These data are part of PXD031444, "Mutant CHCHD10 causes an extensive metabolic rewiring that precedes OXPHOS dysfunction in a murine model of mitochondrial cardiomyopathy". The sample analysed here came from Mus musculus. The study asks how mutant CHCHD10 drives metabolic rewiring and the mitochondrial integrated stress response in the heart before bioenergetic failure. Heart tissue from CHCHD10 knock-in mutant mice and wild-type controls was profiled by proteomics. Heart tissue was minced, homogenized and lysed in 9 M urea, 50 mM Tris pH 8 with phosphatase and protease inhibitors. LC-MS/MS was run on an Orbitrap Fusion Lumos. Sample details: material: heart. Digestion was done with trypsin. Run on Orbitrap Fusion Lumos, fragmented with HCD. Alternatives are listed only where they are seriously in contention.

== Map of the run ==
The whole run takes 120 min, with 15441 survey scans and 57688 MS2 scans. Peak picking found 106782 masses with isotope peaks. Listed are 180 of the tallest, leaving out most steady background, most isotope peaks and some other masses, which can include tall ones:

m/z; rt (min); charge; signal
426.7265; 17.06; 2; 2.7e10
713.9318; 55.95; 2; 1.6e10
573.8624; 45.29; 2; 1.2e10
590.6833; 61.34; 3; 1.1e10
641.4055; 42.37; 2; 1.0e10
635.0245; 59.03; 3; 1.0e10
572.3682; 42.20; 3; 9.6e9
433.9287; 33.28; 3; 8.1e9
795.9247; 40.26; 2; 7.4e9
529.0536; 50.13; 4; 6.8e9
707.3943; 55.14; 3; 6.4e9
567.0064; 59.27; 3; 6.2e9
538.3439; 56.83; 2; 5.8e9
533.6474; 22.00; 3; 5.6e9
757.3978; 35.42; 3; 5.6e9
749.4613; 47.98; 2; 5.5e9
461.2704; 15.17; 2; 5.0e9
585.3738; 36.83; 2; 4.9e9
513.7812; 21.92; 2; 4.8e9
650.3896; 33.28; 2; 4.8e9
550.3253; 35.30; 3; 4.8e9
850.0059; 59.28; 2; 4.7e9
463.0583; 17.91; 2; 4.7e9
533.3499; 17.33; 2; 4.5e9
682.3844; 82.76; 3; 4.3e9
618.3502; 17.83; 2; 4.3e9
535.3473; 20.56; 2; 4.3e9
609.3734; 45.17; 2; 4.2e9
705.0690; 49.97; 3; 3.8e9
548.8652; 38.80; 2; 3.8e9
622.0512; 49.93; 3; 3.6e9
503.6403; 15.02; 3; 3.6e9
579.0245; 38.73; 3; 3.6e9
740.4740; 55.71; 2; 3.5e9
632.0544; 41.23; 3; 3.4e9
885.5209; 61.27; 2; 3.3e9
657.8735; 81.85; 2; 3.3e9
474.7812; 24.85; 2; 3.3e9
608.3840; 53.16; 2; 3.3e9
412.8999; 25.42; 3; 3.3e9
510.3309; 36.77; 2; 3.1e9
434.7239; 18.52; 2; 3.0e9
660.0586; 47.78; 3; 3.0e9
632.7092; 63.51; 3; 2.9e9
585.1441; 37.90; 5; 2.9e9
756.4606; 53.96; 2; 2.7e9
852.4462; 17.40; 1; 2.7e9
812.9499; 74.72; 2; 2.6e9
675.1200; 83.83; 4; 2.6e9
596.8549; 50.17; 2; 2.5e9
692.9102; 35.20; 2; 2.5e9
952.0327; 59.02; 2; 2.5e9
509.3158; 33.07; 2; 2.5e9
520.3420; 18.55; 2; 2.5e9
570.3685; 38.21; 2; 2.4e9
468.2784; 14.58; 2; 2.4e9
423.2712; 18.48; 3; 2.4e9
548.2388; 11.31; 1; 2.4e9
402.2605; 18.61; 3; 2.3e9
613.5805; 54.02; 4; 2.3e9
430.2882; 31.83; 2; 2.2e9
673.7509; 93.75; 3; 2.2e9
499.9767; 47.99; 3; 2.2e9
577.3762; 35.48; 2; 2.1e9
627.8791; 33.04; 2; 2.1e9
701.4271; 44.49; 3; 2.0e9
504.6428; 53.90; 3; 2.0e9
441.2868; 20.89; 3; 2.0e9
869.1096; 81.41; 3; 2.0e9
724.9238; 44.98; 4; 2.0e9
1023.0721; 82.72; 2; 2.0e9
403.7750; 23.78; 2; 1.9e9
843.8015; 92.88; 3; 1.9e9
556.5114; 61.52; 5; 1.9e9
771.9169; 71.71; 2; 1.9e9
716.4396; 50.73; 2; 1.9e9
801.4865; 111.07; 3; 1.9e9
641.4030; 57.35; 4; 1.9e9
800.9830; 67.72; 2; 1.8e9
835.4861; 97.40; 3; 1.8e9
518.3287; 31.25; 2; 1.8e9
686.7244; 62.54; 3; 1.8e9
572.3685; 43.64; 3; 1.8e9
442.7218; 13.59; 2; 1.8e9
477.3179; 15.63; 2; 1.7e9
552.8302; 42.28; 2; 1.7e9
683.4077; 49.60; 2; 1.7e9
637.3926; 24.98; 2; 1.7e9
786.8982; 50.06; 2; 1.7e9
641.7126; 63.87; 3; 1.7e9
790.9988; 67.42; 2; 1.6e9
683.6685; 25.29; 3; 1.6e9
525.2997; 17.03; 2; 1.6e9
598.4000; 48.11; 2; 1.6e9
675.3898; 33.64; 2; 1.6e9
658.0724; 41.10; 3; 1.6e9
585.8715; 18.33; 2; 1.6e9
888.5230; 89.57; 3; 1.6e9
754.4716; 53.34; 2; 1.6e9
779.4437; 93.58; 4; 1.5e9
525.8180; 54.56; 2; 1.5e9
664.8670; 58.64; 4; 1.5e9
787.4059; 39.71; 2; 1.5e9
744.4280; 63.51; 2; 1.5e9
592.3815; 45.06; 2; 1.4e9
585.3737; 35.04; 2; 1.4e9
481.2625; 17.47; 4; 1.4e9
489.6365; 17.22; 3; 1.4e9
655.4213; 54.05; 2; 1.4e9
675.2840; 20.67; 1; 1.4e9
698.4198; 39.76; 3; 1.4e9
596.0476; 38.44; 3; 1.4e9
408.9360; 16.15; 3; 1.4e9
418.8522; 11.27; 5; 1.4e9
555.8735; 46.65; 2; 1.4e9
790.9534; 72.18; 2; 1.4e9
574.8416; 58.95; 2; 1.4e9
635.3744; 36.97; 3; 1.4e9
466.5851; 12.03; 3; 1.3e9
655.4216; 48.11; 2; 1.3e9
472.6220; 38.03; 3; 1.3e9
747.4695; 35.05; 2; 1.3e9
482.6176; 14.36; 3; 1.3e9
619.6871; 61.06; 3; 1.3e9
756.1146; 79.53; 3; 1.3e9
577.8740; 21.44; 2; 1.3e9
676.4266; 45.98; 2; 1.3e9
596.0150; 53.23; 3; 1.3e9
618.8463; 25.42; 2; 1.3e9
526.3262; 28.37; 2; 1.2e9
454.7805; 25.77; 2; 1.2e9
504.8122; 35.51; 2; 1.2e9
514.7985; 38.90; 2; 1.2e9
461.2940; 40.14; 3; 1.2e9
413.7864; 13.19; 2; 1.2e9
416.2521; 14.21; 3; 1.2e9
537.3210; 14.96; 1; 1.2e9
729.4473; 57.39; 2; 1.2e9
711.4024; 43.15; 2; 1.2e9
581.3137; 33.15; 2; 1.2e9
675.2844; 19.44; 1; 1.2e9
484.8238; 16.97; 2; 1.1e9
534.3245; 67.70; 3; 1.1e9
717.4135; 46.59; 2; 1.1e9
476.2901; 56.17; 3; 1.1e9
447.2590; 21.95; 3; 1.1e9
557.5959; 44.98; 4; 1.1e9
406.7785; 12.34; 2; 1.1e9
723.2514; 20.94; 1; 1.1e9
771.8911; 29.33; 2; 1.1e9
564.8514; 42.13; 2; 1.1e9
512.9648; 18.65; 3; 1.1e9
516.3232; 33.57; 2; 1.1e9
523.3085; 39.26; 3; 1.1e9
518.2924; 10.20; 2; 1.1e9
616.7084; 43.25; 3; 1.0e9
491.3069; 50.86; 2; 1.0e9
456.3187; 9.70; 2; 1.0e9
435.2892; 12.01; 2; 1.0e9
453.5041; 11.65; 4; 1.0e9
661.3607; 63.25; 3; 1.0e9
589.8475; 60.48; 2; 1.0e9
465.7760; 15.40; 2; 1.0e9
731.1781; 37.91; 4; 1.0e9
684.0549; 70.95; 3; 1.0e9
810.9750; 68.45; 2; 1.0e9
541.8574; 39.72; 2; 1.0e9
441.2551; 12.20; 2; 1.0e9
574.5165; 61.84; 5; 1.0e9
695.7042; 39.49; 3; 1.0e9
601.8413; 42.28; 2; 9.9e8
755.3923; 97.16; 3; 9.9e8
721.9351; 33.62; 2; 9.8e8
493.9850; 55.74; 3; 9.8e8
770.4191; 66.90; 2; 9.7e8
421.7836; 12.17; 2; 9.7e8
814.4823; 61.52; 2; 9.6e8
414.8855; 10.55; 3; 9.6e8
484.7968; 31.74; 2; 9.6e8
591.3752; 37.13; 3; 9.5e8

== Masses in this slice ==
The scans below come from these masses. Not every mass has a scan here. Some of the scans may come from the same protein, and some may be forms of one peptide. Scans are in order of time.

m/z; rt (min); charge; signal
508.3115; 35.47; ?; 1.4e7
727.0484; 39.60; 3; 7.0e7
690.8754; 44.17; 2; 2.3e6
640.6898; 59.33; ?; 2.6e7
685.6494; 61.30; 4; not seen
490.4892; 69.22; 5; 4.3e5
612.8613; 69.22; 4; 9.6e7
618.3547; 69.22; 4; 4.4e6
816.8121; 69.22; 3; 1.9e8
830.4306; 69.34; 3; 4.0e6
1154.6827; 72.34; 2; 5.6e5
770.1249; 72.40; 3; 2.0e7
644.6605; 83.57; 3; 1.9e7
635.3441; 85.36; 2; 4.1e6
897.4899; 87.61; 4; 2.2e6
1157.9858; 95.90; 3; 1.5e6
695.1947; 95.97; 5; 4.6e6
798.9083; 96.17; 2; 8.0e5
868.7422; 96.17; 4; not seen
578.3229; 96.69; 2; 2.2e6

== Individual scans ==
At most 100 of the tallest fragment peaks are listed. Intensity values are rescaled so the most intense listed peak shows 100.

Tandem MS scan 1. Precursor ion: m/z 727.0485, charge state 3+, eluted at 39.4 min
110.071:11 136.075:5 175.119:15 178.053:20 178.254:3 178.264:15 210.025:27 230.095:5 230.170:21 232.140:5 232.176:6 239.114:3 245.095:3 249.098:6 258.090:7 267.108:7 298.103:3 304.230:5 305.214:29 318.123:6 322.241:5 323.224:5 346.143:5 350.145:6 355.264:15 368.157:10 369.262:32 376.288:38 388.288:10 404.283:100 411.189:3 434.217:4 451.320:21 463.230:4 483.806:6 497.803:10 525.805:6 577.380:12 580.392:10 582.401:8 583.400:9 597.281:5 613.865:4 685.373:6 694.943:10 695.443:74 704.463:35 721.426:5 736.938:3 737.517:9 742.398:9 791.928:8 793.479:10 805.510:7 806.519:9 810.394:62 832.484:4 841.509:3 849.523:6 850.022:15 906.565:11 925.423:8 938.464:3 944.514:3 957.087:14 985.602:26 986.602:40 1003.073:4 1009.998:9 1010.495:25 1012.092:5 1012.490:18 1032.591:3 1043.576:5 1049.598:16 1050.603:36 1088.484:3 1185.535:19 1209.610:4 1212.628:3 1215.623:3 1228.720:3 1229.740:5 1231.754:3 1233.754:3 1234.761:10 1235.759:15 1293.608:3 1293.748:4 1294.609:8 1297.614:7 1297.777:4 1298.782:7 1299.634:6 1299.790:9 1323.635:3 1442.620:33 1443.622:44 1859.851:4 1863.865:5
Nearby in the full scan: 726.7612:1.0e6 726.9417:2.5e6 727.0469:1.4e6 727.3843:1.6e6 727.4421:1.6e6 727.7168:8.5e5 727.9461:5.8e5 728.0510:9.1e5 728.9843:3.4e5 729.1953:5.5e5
Fragment matches: {"Y immonium": 136.075, "y1": 175.119, "tag ion": 305.214, "y2-NH3": 318.123, "b1²⁺": 369.262, "y3": 434.217, "b3²⁺": 497.803, "y4": 597.281, "b6²⁺": 685.373, "b1": 737.517, "b8²⁺": 742.398, "b9²⁺": 791.928, "y7": 810.394, "y8": 925.423, "y9": 1088.484, "y10": 1185.535, "y12": 1442.620, "y12 iso1": 1443.622}
Proposed peptide: (tmtpro)-K(tmtpro)PC(cam)PYDGGVYVC(cam)R [confident, 99%]
Protein: Myosin-binding protein C, cardiac-type (Mybpc3, O70468)

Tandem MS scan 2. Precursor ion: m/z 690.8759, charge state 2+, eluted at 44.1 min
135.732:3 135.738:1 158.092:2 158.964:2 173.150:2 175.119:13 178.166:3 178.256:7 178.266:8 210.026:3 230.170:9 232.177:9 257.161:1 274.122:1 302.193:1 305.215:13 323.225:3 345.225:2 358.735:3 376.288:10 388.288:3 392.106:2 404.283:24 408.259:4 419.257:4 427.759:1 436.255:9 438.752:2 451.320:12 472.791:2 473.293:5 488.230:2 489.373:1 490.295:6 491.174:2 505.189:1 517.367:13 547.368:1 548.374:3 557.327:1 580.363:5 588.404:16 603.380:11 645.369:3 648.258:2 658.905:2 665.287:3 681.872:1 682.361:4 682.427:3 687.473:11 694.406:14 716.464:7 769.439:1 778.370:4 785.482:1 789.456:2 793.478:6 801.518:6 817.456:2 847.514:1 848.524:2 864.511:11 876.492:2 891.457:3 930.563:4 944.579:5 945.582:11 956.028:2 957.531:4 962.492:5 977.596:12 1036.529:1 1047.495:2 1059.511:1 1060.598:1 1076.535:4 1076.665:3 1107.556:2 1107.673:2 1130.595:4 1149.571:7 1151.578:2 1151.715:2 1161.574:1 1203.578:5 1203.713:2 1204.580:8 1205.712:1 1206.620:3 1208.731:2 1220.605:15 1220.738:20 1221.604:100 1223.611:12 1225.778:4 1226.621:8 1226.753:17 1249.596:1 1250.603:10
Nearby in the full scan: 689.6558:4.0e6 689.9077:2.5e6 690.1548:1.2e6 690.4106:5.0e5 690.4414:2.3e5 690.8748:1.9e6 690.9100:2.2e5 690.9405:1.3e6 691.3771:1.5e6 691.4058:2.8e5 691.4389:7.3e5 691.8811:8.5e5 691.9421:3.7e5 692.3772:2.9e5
Fragment matches: {"y1-NH3": 158.092, "y1": 175.119, "y2-NH3": 257.161, "tag ion": 305.215, "y3": 345.225, "b1": 419.257, "y4-NH3": 488.230, "b2": 490.295, "b3": 603.380, "y5-NH3": 648.258, "y5": 665.287, "precursor-H2O²⁺": 681.872, "precursor-NH3²⁺": 682.361, "b4": 716.464, "y6": 778.370, "b5": 876.492, "y7": 891.457, "y8": 962.492, "b6": 1036.529, "b7": 1107.556, "b8": 1206.620}
Proposed peptide: (tmtpro)-NAILC(cam)C(cam)AVR [probable, 90%]
Protein: Myosin-binding protein C, cardiac-type (Mybpc3, O70468)

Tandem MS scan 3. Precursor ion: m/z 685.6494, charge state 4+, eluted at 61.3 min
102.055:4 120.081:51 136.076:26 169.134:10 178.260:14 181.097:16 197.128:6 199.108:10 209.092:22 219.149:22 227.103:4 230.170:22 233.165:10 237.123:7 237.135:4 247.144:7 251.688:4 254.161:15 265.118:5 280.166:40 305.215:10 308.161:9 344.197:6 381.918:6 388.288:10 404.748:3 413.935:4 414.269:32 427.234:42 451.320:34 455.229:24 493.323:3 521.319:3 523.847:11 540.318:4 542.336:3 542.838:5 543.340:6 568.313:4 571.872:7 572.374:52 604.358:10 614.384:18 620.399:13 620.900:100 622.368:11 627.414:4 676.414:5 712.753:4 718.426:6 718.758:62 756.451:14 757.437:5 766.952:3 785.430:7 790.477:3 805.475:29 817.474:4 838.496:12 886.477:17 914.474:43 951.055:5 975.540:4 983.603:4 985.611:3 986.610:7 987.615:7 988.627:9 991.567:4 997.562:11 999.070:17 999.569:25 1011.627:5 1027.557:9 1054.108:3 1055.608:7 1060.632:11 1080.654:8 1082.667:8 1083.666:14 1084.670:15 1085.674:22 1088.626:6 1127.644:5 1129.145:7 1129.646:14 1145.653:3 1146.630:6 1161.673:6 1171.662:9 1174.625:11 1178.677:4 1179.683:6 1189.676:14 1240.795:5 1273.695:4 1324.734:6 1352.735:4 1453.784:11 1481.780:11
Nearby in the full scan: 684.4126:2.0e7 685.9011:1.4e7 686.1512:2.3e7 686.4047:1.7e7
Fragment matches: {"a1": 102.055, "F immonium": 120.081, "Y immonium": 136.076, "PV-CO internal": 169.134, "PV internal": 197.128, "a2": 199.108, "b2-H2O": 209.092, "VF-CO internal": 219.149, "b2": 227.103, "TY-CO internal": 237.123, "VF internal": 247.144, "PR internal": 254.161, "TY internal": 265.118, "tag ion": 305.215, "b3-H2O": 308.161, "PVF internal": 344.197, "y4³⁺": 381.918, "y5³⁺": 414.269, "y1": 451.320, "b4-H2O": 455.229, "PRPGI internal": 521.319, "y3²⁺": 523.847, "b5-H2O": 568.313, "y4²⁺": 572.374, "y15⁴⁺": 604.358, "y2": 614.384, "y5²⁺": 620.900, "PRPGIT internal": 622.368, "PPK(tmtpro) internal": 627.414, "y6-H2O²⁺": 676.414, "y13³⁺": 718.758, "y14³⁺": 756.451, "y7²⁺": 766.952, "PPK(tmtpro)Y internal": 790.477, "y15³⁺": 805.475, "y8²⁺": 817.474, "y16³⁺": 838.496, "y11²⁺": 951.055, "b9-H2O": 975.540, "b10-H2O": 1088.626, "b11-H2O": 1189.676, "y5": 1240.795, "b12-H2O": 1352.735, "b13-H2O": 1481.780}
Proposed peptide: EPVFIPRPGITYEPPK(tmtpro)YK(tmtpro) [confident, 99%]
Protein: Myosin-binding protein C, cardiac-type (Mybpc3, O70468)

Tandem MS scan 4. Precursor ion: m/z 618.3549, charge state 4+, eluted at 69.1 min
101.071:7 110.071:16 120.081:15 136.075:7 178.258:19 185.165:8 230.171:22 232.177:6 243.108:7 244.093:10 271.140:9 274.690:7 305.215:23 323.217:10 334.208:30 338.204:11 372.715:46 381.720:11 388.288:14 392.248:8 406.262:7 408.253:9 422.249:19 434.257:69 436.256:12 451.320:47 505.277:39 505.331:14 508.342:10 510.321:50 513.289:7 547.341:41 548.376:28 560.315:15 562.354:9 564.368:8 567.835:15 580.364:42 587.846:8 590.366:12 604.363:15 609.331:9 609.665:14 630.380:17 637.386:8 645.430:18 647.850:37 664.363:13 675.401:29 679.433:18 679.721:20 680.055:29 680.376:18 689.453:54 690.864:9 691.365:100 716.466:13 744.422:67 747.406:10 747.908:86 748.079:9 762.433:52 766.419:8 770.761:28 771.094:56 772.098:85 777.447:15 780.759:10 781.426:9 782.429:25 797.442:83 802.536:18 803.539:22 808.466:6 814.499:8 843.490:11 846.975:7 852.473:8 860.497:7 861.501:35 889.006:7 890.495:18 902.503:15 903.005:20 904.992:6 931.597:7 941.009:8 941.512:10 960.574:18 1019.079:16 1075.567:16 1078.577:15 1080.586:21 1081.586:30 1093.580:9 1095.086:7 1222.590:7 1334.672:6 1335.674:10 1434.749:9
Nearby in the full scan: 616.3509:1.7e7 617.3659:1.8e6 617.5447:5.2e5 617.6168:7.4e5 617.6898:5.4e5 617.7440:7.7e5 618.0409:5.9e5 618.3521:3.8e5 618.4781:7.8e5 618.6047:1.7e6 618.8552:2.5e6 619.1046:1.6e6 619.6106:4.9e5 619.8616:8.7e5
Fragment matches: {"F immonium": 120.081, "Y immonium": 136.075, "y2²⁺": 274.690, "tag ion": 305.215, "y3²⁺": 323.217, "a1": 406.262, "b1": 434.257, "y1": 451.320, "y2": 548.376, "b3": 630.380, "y3": 645.430, "y9²⁺": 664.363, "y15³⁺": 679.721, "y15³⁺ iso1": 680.055, "b4": 777.447, "y11-NH3²⁺": 782.429, "y5-H2O": 941.512, "y15²⁺": 1019.079}
Proposed peptide: (tmtpro)-EPVFIPRPGITYEPPK(tmtpro) with a sodium ion in place of a proton (+21.982 Da) (unlocalised) [possible, 40%]
Protein: Myosin-binding protein C, cardiac-type (Mybpc3, O70468), if the peptide is right

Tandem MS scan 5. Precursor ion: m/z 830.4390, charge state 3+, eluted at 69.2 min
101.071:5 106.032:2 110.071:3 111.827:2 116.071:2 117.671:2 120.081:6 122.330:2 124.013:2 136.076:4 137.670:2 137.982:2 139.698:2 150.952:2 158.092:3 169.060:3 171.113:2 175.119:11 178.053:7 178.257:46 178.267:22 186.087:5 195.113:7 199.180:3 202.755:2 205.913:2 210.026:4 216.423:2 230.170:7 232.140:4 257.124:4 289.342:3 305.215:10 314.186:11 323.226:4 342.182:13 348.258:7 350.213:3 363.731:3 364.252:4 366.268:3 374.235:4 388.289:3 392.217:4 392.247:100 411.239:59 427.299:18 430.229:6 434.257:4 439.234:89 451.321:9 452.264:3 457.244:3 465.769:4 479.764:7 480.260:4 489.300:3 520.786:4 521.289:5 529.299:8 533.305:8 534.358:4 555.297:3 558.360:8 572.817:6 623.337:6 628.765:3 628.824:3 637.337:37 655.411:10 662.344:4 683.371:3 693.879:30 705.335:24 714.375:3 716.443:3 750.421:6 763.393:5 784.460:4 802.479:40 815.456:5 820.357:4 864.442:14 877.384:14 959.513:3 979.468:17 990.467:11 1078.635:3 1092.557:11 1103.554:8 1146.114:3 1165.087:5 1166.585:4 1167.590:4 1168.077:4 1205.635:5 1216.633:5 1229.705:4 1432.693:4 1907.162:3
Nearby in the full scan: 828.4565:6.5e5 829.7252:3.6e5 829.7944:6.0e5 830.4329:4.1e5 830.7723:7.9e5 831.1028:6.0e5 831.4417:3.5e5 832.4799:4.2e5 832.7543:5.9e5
Fragment matches: {"H immonium": 110.071, "F immonium": 120.081, "Y immonium": 136.076, "y1-NH3": 158.092, "y1": 175.119, "tag ion": 305.215, "b3²⁺": 350.213, "b4²⁺": 430.229, "b5²⁺": 479.764, "b6-NH3²⁺": 520.786, "b6-NH3²⁺ iso1": 521.289, "b6²⁺": 529.299, "b7²⁺": 572.817, "b8-NH3²⁺": 628.824, "b8²⁺": 637.337, "b9²⁺": 693.879, "y5": 705.335, "b10²⁺": 750.421, "y6": 820.357, "y7": 877.384, "y8": 990.467, "y9": 1103.554, "y10": 1216.633}
Proposed peptide: (tmtpro)-RTHC(cam)VVSELIIGN(deam)GYYFR [confident, 99%]
Protein: Myosin-binding protein C, cardiac-type (Mybpc3, O70468)

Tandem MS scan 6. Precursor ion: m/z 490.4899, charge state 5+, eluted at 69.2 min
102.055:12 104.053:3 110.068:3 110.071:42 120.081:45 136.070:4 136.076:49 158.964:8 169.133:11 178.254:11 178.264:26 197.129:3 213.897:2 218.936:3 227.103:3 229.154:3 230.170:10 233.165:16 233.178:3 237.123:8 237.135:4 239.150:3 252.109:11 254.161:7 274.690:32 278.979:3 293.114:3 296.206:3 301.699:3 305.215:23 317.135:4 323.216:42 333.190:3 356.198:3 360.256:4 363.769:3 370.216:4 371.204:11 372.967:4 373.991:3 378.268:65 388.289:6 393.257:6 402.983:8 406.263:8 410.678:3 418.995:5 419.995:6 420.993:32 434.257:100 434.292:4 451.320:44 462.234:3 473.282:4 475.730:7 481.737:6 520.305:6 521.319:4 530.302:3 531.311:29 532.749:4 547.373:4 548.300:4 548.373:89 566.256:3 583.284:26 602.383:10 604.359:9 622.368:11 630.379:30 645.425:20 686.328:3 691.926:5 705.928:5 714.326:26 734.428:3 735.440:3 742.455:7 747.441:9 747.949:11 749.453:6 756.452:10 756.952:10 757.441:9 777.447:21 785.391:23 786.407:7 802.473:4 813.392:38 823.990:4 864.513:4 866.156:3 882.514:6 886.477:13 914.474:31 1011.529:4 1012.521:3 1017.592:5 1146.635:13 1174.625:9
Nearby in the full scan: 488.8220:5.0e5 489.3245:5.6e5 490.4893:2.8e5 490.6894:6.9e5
Fragment matches: {"E immonium": 102.055, "F immonium": 120.081, "Y immonium": 136.076, "PV-CO internal": 169.133, "PV internal": 197.129, "EP internal": 227.103, "PR internal": 254.161, "y2²⁺": 274.690, "YE internal": 293.114, "tag ion": 305.215, "y3²⁺": 323.216, "a1": 406.263, "b1": 434.257, "y1-NH3": 434.292, "y1": 451.320, "y11³⁺": 520.305, "PRPGI internal": 521.319, "b2": 531.311, "y2": 548.373, "a3": 602.383, "PRPGIT internal": 622.368, "b3": 630.379, "y3": 645.425, "b10²⁺": 705.928, "b11-H2O²⁺": 747.441, "b11-H2O²⁺ iso1": 747.949, "a4": 749.453, "b11²⁺": 756.452, "b11²⁺ iso1": 756.952, "y4-NH3": 757.441, "b4": 777.447}
Proposed peptide: (tmtpro)-EPVFIPRPGITYEPPK(tmtpro) [confident, 99%]
Protein: Myosin-binding protein C, cardiac-type (Mybpc3, O70468)

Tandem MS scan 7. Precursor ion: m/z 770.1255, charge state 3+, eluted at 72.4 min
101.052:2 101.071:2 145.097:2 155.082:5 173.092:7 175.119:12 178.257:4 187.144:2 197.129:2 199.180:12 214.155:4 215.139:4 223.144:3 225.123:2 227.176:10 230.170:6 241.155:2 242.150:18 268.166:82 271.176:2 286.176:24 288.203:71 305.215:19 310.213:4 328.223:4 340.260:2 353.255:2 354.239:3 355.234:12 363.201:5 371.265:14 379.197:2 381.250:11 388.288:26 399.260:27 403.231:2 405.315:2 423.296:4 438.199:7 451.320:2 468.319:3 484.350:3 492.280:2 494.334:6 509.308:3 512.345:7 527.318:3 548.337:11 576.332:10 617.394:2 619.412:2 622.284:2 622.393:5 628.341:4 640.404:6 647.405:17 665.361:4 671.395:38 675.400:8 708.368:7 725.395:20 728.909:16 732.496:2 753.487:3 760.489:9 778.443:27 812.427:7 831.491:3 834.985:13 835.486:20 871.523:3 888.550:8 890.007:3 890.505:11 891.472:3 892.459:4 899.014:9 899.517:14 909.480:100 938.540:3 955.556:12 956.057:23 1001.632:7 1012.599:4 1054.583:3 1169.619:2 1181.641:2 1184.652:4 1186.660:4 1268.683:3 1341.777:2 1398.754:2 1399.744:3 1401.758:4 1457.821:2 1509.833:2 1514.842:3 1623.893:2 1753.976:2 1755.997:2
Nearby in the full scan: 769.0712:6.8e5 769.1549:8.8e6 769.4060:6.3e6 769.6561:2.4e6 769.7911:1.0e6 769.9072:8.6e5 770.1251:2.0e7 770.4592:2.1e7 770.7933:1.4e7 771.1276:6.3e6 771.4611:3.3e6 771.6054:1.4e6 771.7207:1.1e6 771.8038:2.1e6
Fragment matches: {"Q immonium": 101.071, "a2": 145.097, "b2-H2O": 155.082, "b2": 173.092, "y1": 175.119, "TL-CO internal": 187.144, "TL-H2O internal": 197.129, "LI-CO internal": 199.180, "LQ-CO internal": 214.155, "TL internal": 215.139, "LI internal": 227.176, "LQ internal": 242.150, "b3-H2O": 268.166, "y2-NH3": 271.176, "b3": 286.176, "y2": 288.203, "tag ion": 305.215, "TLI-H2O internal": 310.213, "TLI internal": 328.223, "LIL internal": 340.260, "ILQ internal": 355.234, "y6²⁺": 363.201, "a4": 371.265, "PSPP internal": 379.197, "b4-H2O": 381.250, "b4": 399.260, "y3": 403.231, "PPQD internal": 438.199, "LILQ internal": 468.319, "a5": 484.350, "b5-H2O": 494.334, "b5": 512.345, "DK(tmtpro) internal": 548.337, "K(tmtpro)PS internal": 617.394, "PSPPQD internal": 622.284, "b6-H2O": 622.393, "y5": 628.341, "b6": 640.404, "VDK(tmtpro) internal": 647.405, "y9²⁺": 671.395, "y6-NH3": 708.368, "y6": 725.395, "y10²⁺": 728.909, "b7": 753.487, "IVDK(tmtpro) internal": 760.489, "y11²⁺": 778.443, "y7": 812.427, "y12²⁺": 834.985, "y12²⁺ iso1": 835.486, "y13-H2O²⁺": 890.007, "y13-NH3²⁺": 890.505, "y8-H2O": 891.472, "y8-NH3": 892.459, "y13²⁺": 899.014, "y13²⁺ iso1": 899.517, "y8": 909.480, "y14²⁺": 955.556, "y14²⁺ iso1": 956.057, "y9": 1341.777}
Proposed peptide: ATLILQIVDK(tmtpro)PSPPQDIR [confident, 99%]
Protein: Myosin-binding protein C, cardiac-type (Mybpc3, O70468)

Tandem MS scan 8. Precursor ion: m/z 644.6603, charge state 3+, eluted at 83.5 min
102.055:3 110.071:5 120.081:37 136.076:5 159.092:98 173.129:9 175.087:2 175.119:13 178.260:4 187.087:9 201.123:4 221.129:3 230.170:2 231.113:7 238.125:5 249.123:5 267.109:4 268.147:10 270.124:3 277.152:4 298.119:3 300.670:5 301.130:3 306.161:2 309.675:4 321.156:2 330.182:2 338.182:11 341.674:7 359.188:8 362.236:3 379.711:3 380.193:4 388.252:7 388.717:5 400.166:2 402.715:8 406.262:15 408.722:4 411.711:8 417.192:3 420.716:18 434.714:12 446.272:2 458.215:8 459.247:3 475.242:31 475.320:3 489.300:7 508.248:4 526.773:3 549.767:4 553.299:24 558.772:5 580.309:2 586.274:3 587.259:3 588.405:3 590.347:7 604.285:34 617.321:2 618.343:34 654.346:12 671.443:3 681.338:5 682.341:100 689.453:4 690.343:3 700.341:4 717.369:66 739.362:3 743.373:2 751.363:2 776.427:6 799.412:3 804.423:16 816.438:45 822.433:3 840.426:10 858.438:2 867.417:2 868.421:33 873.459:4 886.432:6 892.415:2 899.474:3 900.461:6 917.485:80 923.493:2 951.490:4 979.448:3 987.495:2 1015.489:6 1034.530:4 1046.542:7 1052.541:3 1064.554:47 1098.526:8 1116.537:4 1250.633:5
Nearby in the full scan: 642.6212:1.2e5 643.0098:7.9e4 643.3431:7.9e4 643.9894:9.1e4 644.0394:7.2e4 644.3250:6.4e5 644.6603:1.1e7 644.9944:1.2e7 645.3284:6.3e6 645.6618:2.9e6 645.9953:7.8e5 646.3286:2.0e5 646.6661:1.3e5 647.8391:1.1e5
Fragment matches: {"E immonium": 102.055, "H immonium": 110.071, "F immonium": 120.081, "Y immonium": 136.076, "W immonium": 159.092, "TV-CO internal": 173.129, "y1": 175.119, "TV internal": 201.123, "FT-CO internal": 221.129, "FT-H2O internal": 231.113, "y3²⁺": 238.125, "FT internal": 249.123, "EH internal": 267.109, "HY internal": 301.130, "y2-NH3": 321.156, "y2": 338.182, "y5²⁺": 359.188, "LEH internal": 380.193, "b1": 406.262, "y6²⁺": 408.722, "y3-NH3": 458.215, "y7²⁺": 459.247, "y3": 475.242, "b2-CH4SO": 489.300, "b2": 553.299, "y4-H2O": 586.274, "y4-NH3": 587.259, "y4": 604.285, "b3-CH4SO": 618.343, "a3": 654.346, "y10-H2O²⁺": 681.338, "b3": 682.341, "y10²⁺": 690.343, "y5-NH3": 700.341, "y5": 717.369, "y6-NH3": 799.412, "b4-CH4SO": 804.423, "y6": 816.438, "a4": 840.426, "b4": 868.421, "y7-H2O": 899.474, "y7-NH3": 900.461, "y7": 917.485, "b5-CH4SO": 951.490, "a5": 987.495, "b5": 1015.489, "y8-H2O": 1046.542, "b6-CH4SO": 1052.541, "y8": 1064.554, "b6-H2O": 1098.526, "b6": 1116.537, "y9": 1250.633}
Proposed peptide: (tmtpro)-TM(ox)EWFTVLEHYR [confident, 99%]
Protein: Myosin-binding protein C, cardiac-type (Mybpc3, O70468)

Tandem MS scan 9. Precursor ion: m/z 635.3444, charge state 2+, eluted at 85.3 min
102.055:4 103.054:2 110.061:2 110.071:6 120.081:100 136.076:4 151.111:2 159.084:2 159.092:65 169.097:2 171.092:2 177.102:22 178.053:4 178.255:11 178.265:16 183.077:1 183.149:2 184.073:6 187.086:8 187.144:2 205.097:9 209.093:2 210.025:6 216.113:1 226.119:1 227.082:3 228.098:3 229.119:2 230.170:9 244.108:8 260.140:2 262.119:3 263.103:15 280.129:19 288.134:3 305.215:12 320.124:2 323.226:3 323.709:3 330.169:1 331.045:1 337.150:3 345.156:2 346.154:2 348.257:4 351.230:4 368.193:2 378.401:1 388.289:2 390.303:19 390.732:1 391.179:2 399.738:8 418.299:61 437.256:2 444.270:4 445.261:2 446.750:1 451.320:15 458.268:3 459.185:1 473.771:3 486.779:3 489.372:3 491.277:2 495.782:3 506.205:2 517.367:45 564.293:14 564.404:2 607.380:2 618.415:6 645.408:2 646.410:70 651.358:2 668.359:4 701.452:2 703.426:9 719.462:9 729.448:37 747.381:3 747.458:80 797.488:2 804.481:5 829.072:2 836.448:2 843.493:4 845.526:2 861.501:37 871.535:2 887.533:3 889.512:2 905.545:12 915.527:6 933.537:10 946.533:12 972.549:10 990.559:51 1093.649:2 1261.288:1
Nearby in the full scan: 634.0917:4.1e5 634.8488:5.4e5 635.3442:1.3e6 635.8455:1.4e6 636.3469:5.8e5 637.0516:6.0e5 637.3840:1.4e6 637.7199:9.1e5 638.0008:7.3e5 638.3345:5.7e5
Fragment matches: {"E immonium": 102.055, "F immonium": 120.081, "W immonium": 159.092, "GF-CO internal": 177.102, "GF internal": 205.097, "WG-CO internal": 216.113, "VE internal": 229.119, "WG internal": 244.108, "TW-CO internal": 260.140, "y2-H2O": 262.119, "y2-NH3": 263.103, "y2": 280.129, "TW internal": 288.134, "tag ion": 305.215, "y3-NH3": 320.124, "VET internal": 330.169, "y3": 337.150, "TWG internal": 345.156, "a1": 390.303, "WGF internal": 391.179, "b1": 418.299, "a2": 489.372, "y4-NH3": 506.205, "b2": 517.367, "a3": 618.415, "b3": 646.410, "a4": 719.462, "b4-H2O": 729.448, "b4": 747.458, "a5": 905.545, "b5-H2O": 915.527, "b5": 933.537, "b6-H2O": 972.549, "b6": 990.559}
Proposed peptide: (tmtpro)-IVETWGFN [confident, 98%]
Protein: Myosin-binding protein C, cardiac-type (Mybpc3, O70468)

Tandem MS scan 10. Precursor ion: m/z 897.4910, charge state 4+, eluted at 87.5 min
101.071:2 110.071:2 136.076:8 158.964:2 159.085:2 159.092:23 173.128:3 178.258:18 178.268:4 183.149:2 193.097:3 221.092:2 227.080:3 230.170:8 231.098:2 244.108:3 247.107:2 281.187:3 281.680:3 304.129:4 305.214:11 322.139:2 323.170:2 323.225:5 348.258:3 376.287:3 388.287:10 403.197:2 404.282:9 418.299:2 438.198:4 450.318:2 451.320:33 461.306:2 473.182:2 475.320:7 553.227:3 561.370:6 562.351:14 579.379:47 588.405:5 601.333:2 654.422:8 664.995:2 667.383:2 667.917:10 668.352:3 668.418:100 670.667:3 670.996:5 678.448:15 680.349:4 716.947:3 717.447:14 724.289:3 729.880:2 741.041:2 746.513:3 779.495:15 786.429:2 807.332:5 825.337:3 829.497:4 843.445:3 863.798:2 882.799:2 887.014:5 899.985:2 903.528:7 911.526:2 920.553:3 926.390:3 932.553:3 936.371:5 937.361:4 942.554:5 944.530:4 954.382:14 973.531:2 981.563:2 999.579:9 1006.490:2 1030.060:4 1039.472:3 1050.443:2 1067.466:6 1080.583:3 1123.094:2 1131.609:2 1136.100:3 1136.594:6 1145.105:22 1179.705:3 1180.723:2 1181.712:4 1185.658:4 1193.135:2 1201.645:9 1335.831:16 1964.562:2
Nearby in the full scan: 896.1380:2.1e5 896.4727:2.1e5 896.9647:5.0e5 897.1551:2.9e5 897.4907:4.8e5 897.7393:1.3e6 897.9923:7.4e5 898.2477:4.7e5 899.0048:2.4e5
Fragment matches: {"Q immonium": 101.071, "Y immonium": 136.076, "W immonium": 159.092, "GY-CO internal": 193.097, "GY internal": 221.092, "TE internal": 231.098, "WG internal": 244.108, "y2-NH3²⁺": 281.680, "GYT-H2O internal": 304.129, "tag ion": 305.214, "GYT internal": 322.139, "PPQ internal": 323.170, "a1": 376.287, "b1": 404.282, "PPQD internal": 438.198, "y1": 451.320, "b2": 475.320, "PPQDD internal": 553.227, "y2-H2O": 561.370, "y2-NH3": 562.351, "y2": 579.379, "b3": 588.405, "b6²⁺": 668.418, "y3": 678.448, "b7²⁺": 716.947, "b4": 717.447, "y4": 779.495, "b9²⁺": 829.497, "b10²⁺": 887.014, "b5": 903.528, "y5": 942.554, "b11²⁺": 944.530, "y6-H2O": 981.563, "y6": 999.579, "b13²⁺": 1030.060, "b14²⁺": 1080.583, "b15-H2O²⁺": 1136.100, "b15-NH3²⁺": 1136.594, "b15²⁺": 1145.105, "y7": 1185.658, "b16-NH3²⁺": 1193.135, "b16²⁺": 1201.645, "b6": 1335.831}
Proposed peptide: (tmtpro)-VALEWK(tmtpro)PPQDDGNTEIWGYTVQK(tmtpro) [confident, 99%]
Protein: Myosin-binding protein C, cardiac-type (Mybpc3, O70468)

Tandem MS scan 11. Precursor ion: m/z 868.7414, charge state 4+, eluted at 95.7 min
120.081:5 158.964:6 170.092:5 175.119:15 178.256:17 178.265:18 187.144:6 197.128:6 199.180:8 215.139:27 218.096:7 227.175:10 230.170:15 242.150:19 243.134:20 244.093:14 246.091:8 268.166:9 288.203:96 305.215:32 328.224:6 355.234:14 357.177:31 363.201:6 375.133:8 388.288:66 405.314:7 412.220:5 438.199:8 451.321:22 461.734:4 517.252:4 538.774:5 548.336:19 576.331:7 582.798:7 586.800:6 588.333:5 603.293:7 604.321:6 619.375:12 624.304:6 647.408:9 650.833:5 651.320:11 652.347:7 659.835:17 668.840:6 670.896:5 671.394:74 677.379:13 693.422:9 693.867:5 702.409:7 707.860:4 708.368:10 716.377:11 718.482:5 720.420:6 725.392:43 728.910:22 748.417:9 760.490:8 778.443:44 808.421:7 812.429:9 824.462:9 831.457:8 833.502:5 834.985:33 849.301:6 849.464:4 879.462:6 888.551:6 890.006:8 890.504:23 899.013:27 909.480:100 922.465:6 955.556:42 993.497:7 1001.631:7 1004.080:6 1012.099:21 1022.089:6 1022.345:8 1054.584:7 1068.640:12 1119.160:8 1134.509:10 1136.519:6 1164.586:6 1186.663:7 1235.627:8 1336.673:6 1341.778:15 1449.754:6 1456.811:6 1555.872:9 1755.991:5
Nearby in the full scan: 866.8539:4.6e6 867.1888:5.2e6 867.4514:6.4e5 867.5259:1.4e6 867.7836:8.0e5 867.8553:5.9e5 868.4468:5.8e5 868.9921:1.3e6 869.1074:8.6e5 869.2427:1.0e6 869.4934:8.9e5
Against scan 7, this peptide measures about 1163.58 Da heavier. The peaks in common include scan 7's y8, y9, y9²⁺, y10²⁺, y11²⁺, y12²⁺, y13²⁺ and y14²⁺. Shifted by that mass: scan 7's b2 to 1336.673 (b9 here), b3 to 1449.754 (b10 here).
Fragment matches: {"y1": 175.119, "LI-CO internal": 199.180, "a2": 215.139, "NM-CO internal": 218.096, "LI internal": 227.175, "LQ internal": 242.150, "b2": 243.134, "EN internal": 244.093, "NM internal": 246.091, "y2": 288.203, "tag ion": 305.215, "TLI internal": 328.224, "ILQ internal": 355.234, "b3": 357.177, "y6²⁺": 363.201, "ENM internal": 375.133, "PPQD internal": 438.199, "DK(tmtpro) internal": 548.336, "b7²⁺": 582.798, "DK(tmtpro)A internal": 619.375, "VDK(tmtpro) internal": 647.408, "b9-H2O²⁺": 659.835, "b9²⁺": 668.840, "y9²⁺": 671.394, "EDK(tmtpro) internal": 677.379, "y6-NH3": 708.368, "b10-H2O²⁺": 716.377, "K(tmtpro)ATL internal": 718.482, "DK(tmtpro)AT internal": 720.420, "y6": 725.392, "y10²⁺": 728.910, "EDK(tmtpro)A internal": 748.417, "IVDK(tmtpro) internal": 760.490, "y11²⁺": 778.443, "MEDK(tmtpro) internal": 808.421, "y7": 812.429, "y12²⁺": 834.985, "y13-H2O²⁺": 890.006, "y13-NH3²⁺": 890.504, "y13²⁺": 899.013, "y8": 909.480, "y14²⁺": 955.556, "y15²⁺": 1012.099, "y16²⁺": 1068.640, "y17²⁺": 1119.160, "b7": 1164.586, "b8": 1235.627, "b9": 1336.673, "y9": 1341.778, "b10": 1449.754, "y10": 1456.811, "y11": 1555.872}
Proposed peptide: IENMEDK(tmtpro)ATLILQIVDK(tmtpro)PSPPQDIR [confident, 99%]
Protein: Myosin-binding protein C, cardiac-type (Mybpc3, O70468)

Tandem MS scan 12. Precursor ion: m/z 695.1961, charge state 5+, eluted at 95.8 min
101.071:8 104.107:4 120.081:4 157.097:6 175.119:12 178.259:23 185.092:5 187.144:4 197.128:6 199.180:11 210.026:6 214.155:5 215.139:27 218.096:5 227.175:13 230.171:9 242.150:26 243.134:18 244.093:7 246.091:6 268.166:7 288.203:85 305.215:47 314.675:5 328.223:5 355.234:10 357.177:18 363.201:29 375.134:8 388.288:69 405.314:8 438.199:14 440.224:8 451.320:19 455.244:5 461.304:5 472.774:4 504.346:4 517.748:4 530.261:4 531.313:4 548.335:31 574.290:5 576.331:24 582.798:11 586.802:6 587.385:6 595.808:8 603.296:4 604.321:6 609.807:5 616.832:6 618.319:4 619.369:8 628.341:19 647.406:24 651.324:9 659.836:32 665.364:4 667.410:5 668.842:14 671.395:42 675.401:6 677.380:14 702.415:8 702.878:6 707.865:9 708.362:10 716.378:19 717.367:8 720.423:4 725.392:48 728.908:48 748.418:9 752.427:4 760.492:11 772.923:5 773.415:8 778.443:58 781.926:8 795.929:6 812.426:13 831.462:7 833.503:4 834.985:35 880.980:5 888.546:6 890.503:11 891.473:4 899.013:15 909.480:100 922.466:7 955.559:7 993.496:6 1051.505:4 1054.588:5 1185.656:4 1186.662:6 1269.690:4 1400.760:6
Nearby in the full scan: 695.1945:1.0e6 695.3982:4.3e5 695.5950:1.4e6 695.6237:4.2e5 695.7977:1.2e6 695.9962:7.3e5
Same neutral mass as scan 11, at another charge and at about the same time. Recurring here: that scan's y7, y8, y9²⁺, y10²⁺, y11²⁺, y12²⁺, y13²⁺ and y14²⁺.
Fragment matches: {"Q immonium": 101.071, "PS-CO internal": 157.097, "y1": 175.119, "PS internal": 185.092, "LI-CO internal": 199.180, "LQ-CO internal": 214.155, "a2": 215.139, "NM-CO internal": 218.096, "LI internal": 227.175, "LQ internal": 242.150, "b2": 243.134, "EN internal": 244.093, "NM internal": 246.091, "y2": 288.203, "tag ion": 305.215, "y5²⁺": 314.675, "TLI internal": 328.223, "ILQ internal": 355.234, "b3": 357.177, "y6²⁺": 363.201, "ENM internal": 375.134, "PPQD internal": 438.199, "y8²⁺": 455.244, "K(tmtpro)A internal": 504.346, "DK(tmtpro) internal": 548.335, "b7-NH3²⁺": 574.290, "b7²⁺": 582.798, "b8-NH3²⁺": 609.807, "b8²⁺": 618.319, "y5": 628.341, "VDK(tmtpro) internal": 647.406, "b9-H2O²⁺": 659.836, "b9²⁺": 668.842, "y9²⁺": 671.395, "EDK(tmtpro) internal": 677.380, "y6-NH3": 708.362, "b10-H2O²⁺": 716.378, "DK(tmtpro)AT internal": 720.423, "y6": 725.392, "y10²⁺": 728.908, "EDK(tmtpro)A internal": 748.418, "IVDK(tmtpro) internal": 760.492, "b11-H2O²⁺": 772.923, "b11-NH3²⁺": 773.415, "y11²⁺": 778.443, "b11²⁺": 781.926, "y7": 812.426, "y12²⁺": 834.985, "y13-NH3²⁺": 890.503, "y8-H2O": 891.473, "y13²⁺": 899.013, "y8": 909.480, "y14²⁺": 955.559}
Proposed peptide: IENMEDK(tmtpro)ATLILQIVDK(tmtpro)PSPPQDIR [confident, 99%]
Protein: Myosin-binding protein C, cardiac-type (Mybpc3, O70468)

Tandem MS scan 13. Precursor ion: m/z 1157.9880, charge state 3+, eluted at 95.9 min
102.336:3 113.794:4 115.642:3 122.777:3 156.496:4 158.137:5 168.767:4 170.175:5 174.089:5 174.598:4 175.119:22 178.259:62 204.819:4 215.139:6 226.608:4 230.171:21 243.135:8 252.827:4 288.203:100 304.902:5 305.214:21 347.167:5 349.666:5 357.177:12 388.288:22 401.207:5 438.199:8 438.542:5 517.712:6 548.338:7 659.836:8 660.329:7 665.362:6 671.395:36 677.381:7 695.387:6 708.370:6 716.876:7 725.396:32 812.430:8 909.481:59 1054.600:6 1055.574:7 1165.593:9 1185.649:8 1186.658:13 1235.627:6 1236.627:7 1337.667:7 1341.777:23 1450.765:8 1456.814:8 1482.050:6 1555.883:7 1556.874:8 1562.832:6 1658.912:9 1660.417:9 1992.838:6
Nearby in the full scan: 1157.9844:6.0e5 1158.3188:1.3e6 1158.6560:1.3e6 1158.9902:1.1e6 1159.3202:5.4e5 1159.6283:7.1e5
The same neutral mass as scan 12, in a different charge state and at about the same time. The peaks in common include scan 12's b2, b3, y1, y2, y6, y7, y8 and y9²⁺.
Fragment matches: {"y1": 175.119, "a2": 215.139, "b2": 243.135, "y2": 288.203, "tag ion": 305.214, "b3": 357.177, "PPQD internal": 438.199, "DK(tmtpro) internal": 548.338, "b9-H2O²⁺": 659.836, "b9-NH3²⁺": 660.329, "y9²⁺": 671.395, "EDK(tmtpro) internal": 677.381, "y6-NH3": 708.370, "b10-NH3²⁺": 716.876, "y6": 725.396, "y7": 812.430, "y8": 909.481, "b8": 1235.627, "b8 iso1": 1236.627, "y9": 1341.777, "y10": 1456.814, "y11": 1555.883, "y11 iso1": 1556.874, "b11": 1562.832, "b12-NH3": 1658.912}
Proposed peptide: IENMEDK(tmtpro)ATLILQIVDK(tmtpro)PSPPQDIR [confident, 99%]
Protein: Myosin-binding protein C, cardiac-type (Mybpc3, O70468)

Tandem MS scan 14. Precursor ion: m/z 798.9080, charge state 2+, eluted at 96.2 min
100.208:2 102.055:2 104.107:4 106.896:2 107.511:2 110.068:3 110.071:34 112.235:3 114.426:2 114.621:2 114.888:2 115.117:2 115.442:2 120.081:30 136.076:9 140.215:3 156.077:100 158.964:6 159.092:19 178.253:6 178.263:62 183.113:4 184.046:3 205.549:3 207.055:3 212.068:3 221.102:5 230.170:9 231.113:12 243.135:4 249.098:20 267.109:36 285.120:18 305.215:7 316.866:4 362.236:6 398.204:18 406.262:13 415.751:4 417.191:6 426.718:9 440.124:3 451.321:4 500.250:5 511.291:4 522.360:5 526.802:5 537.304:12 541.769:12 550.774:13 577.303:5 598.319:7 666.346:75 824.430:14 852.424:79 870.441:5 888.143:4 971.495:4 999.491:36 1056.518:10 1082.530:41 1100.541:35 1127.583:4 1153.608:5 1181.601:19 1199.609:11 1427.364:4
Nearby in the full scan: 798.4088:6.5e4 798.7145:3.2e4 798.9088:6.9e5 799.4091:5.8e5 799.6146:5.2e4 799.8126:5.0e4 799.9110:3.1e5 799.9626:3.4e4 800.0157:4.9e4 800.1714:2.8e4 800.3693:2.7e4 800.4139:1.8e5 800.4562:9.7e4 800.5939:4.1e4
Fragment matches: {"E immonium": 102.055, "H immonium": 110.071, "F immonium": 120.081, "y1": 156.077, "W immonium": 159.092, "LE internal": 243.135, "y2-H2O": 267.109, "y2": 285.120, "tag ion": 305.215, "y3": 398.204, "b1": 406.262, "b2": 537.304, "y5": 598.319, "b3": 666.346, "a4": 824.430, "b4": 852.424, "a5": 971.495, "b5": 999.491, "b6-H2O": 1082.530, "b6": 1100.541, "b7-H2O": 1181.601, "b7": 1199.609}
Proposed peptide: (tmtpro)-TMEWFTVLEH [confident, 99%]
Protein: Myosin-binding protein C, cardiac-type (Mybpc3, O70468)

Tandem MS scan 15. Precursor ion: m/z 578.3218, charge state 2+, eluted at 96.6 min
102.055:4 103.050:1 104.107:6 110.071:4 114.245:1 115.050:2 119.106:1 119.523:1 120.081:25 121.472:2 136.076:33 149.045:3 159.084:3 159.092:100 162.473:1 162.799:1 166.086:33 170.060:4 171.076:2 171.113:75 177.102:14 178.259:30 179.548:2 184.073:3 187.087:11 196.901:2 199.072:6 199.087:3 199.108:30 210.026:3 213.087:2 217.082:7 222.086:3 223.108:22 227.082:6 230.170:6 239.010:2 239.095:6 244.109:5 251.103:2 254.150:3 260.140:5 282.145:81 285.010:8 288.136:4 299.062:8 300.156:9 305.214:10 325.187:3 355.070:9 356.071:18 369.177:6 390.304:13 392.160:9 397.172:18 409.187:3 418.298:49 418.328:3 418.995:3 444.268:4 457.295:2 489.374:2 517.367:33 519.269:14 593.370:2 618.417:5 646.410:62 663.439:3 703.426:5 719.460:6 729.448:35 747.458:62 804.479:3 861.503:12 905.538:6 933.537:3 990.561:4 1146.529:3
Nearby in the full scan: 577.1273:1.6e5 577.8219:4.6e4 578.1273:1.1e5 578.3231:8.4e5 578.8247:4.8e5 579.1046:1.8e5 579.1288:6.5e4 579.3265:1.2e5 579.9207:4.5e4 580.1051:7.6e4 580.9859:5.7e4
Compared with scan 9, this peptide measures about 114.05 Da lighter. Shared peaks include scan 9's b1, b2, b3, b4, b5 and b6. Shifted by that mass: that scan's y2 to 166.086 (y1 here), y3 to 223.108 (y2 here).
Fragment matches: {"E immonium": 102.055, "F immonium": 120.081, "W immonium": 159.092, "y1": 166.086, "y2": 223.108, "WG internal": 244.109, "TW-CO internal": 260.140, "TW internal": 288.136, "tag ion": 305.214, "a1": 390.304, "y3": 409.187, "b1": 418.298, "a2": 489.374, "b2": 517.367, "a3": 618.417, "b3": 646.410, "a4": 719.460, "b4-H2O": 729.448, "b4": 747.458, "a5": 905.538, "b5": 933.537, "b6": 990.561}
Proposed peptide: (tmtpro)-IVETWGF [confident, 98%]
Protein: Myosin-binding protein C, cardiac-type (Mybpc3, O70468)

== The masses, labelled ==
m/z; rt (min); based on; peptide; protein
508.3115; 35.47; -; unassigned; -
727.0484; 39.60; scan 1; (tmtpro)-K(tmtpro)PC(cam)PYDGGVYVC(cam)R; Mybpc3
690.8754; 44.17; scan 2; (tmtpro)-NAILC(cam)C(cam)AVR; Mybpc3
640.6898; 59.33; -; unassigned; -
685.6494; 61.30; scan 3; EPVFIPRPGITYEPPK(tmtpro)YK(tmtpro); Mybpc3
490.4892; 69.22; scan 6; (tmtpro)-EPVFIPRPGITYEPPK(tmtpro); Mybpc3
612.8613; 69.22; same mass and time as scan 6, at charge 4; (tmtpro)-EPVFIPRPGITYEPPK(tmtpro); Mybpc3
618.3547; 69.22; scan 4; (tmtpro)-EPVFIPRPGITYEPPK(tmtpro), carrying a sodium ion in place of a proton (+21.982 Da) at an undetermined site (only a guess); Mybpc3, if the peptide is right
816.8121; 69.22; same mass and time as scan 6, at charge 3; (tmtpro)-EPVFIPRPGITYEPPK(tmtpro); Mybpc3
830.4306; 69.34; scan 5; (tmtpro)-RTHC(cam)VVSELIIGN(deam)GYYFR; Mybpc3
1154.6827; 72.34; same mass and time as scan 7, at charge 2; ATLILQIVDK(tmtpro)PSPPQDIR; Mybpc3
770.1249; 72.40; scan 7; ATLILQIVDK(tmtpro)PSPPQDIR; Mybpc3
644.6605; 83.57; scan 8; (tmtpro)-TM(ox)EWFTVLEHYR; Mybpc3
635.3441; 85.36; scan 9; (tmtpro)-IVETWGFN; Mybpc3
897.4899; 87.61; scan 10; (tmtpro)-VALEWK(tmtpro)PPQDDGNTEIWGYTVQK(tmtpro); Mybpc3
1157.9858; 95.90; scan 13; IENMEDK(tmtpro)ATLILQIVDK(tmtpro)PSPPQDIR; Mybpc3
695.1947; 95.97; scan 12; IENMEDK(tmtpro)ATLILQIVDK(tmtpro)PSPPQDIR; Mybpc3
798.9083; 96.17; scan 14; (tmtpro)-TMEWFTVLEH; Mybpc3
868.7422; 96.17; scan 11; IENMEDK(tmtpro)ATLILQIVDK(tmtpro)PSPPQDIR; Mybpc3
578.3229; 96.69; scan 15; (tmtpro)-IVETWGF; Mybpc3

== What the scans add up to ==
- Scans 1, 2, 3, 5, 6, 7, 8, 9, 10, 11, 12, 13, 14 and 15: 12 peptides of Myosin-binding protein C, cardiac-type (Mybpc3, O70468). These scans cover residues 1045-1100, 1105-1134, 1152-1169, 1193-1201 and 1238-1250 of its 1270 residues. Scan 4 may belong here too.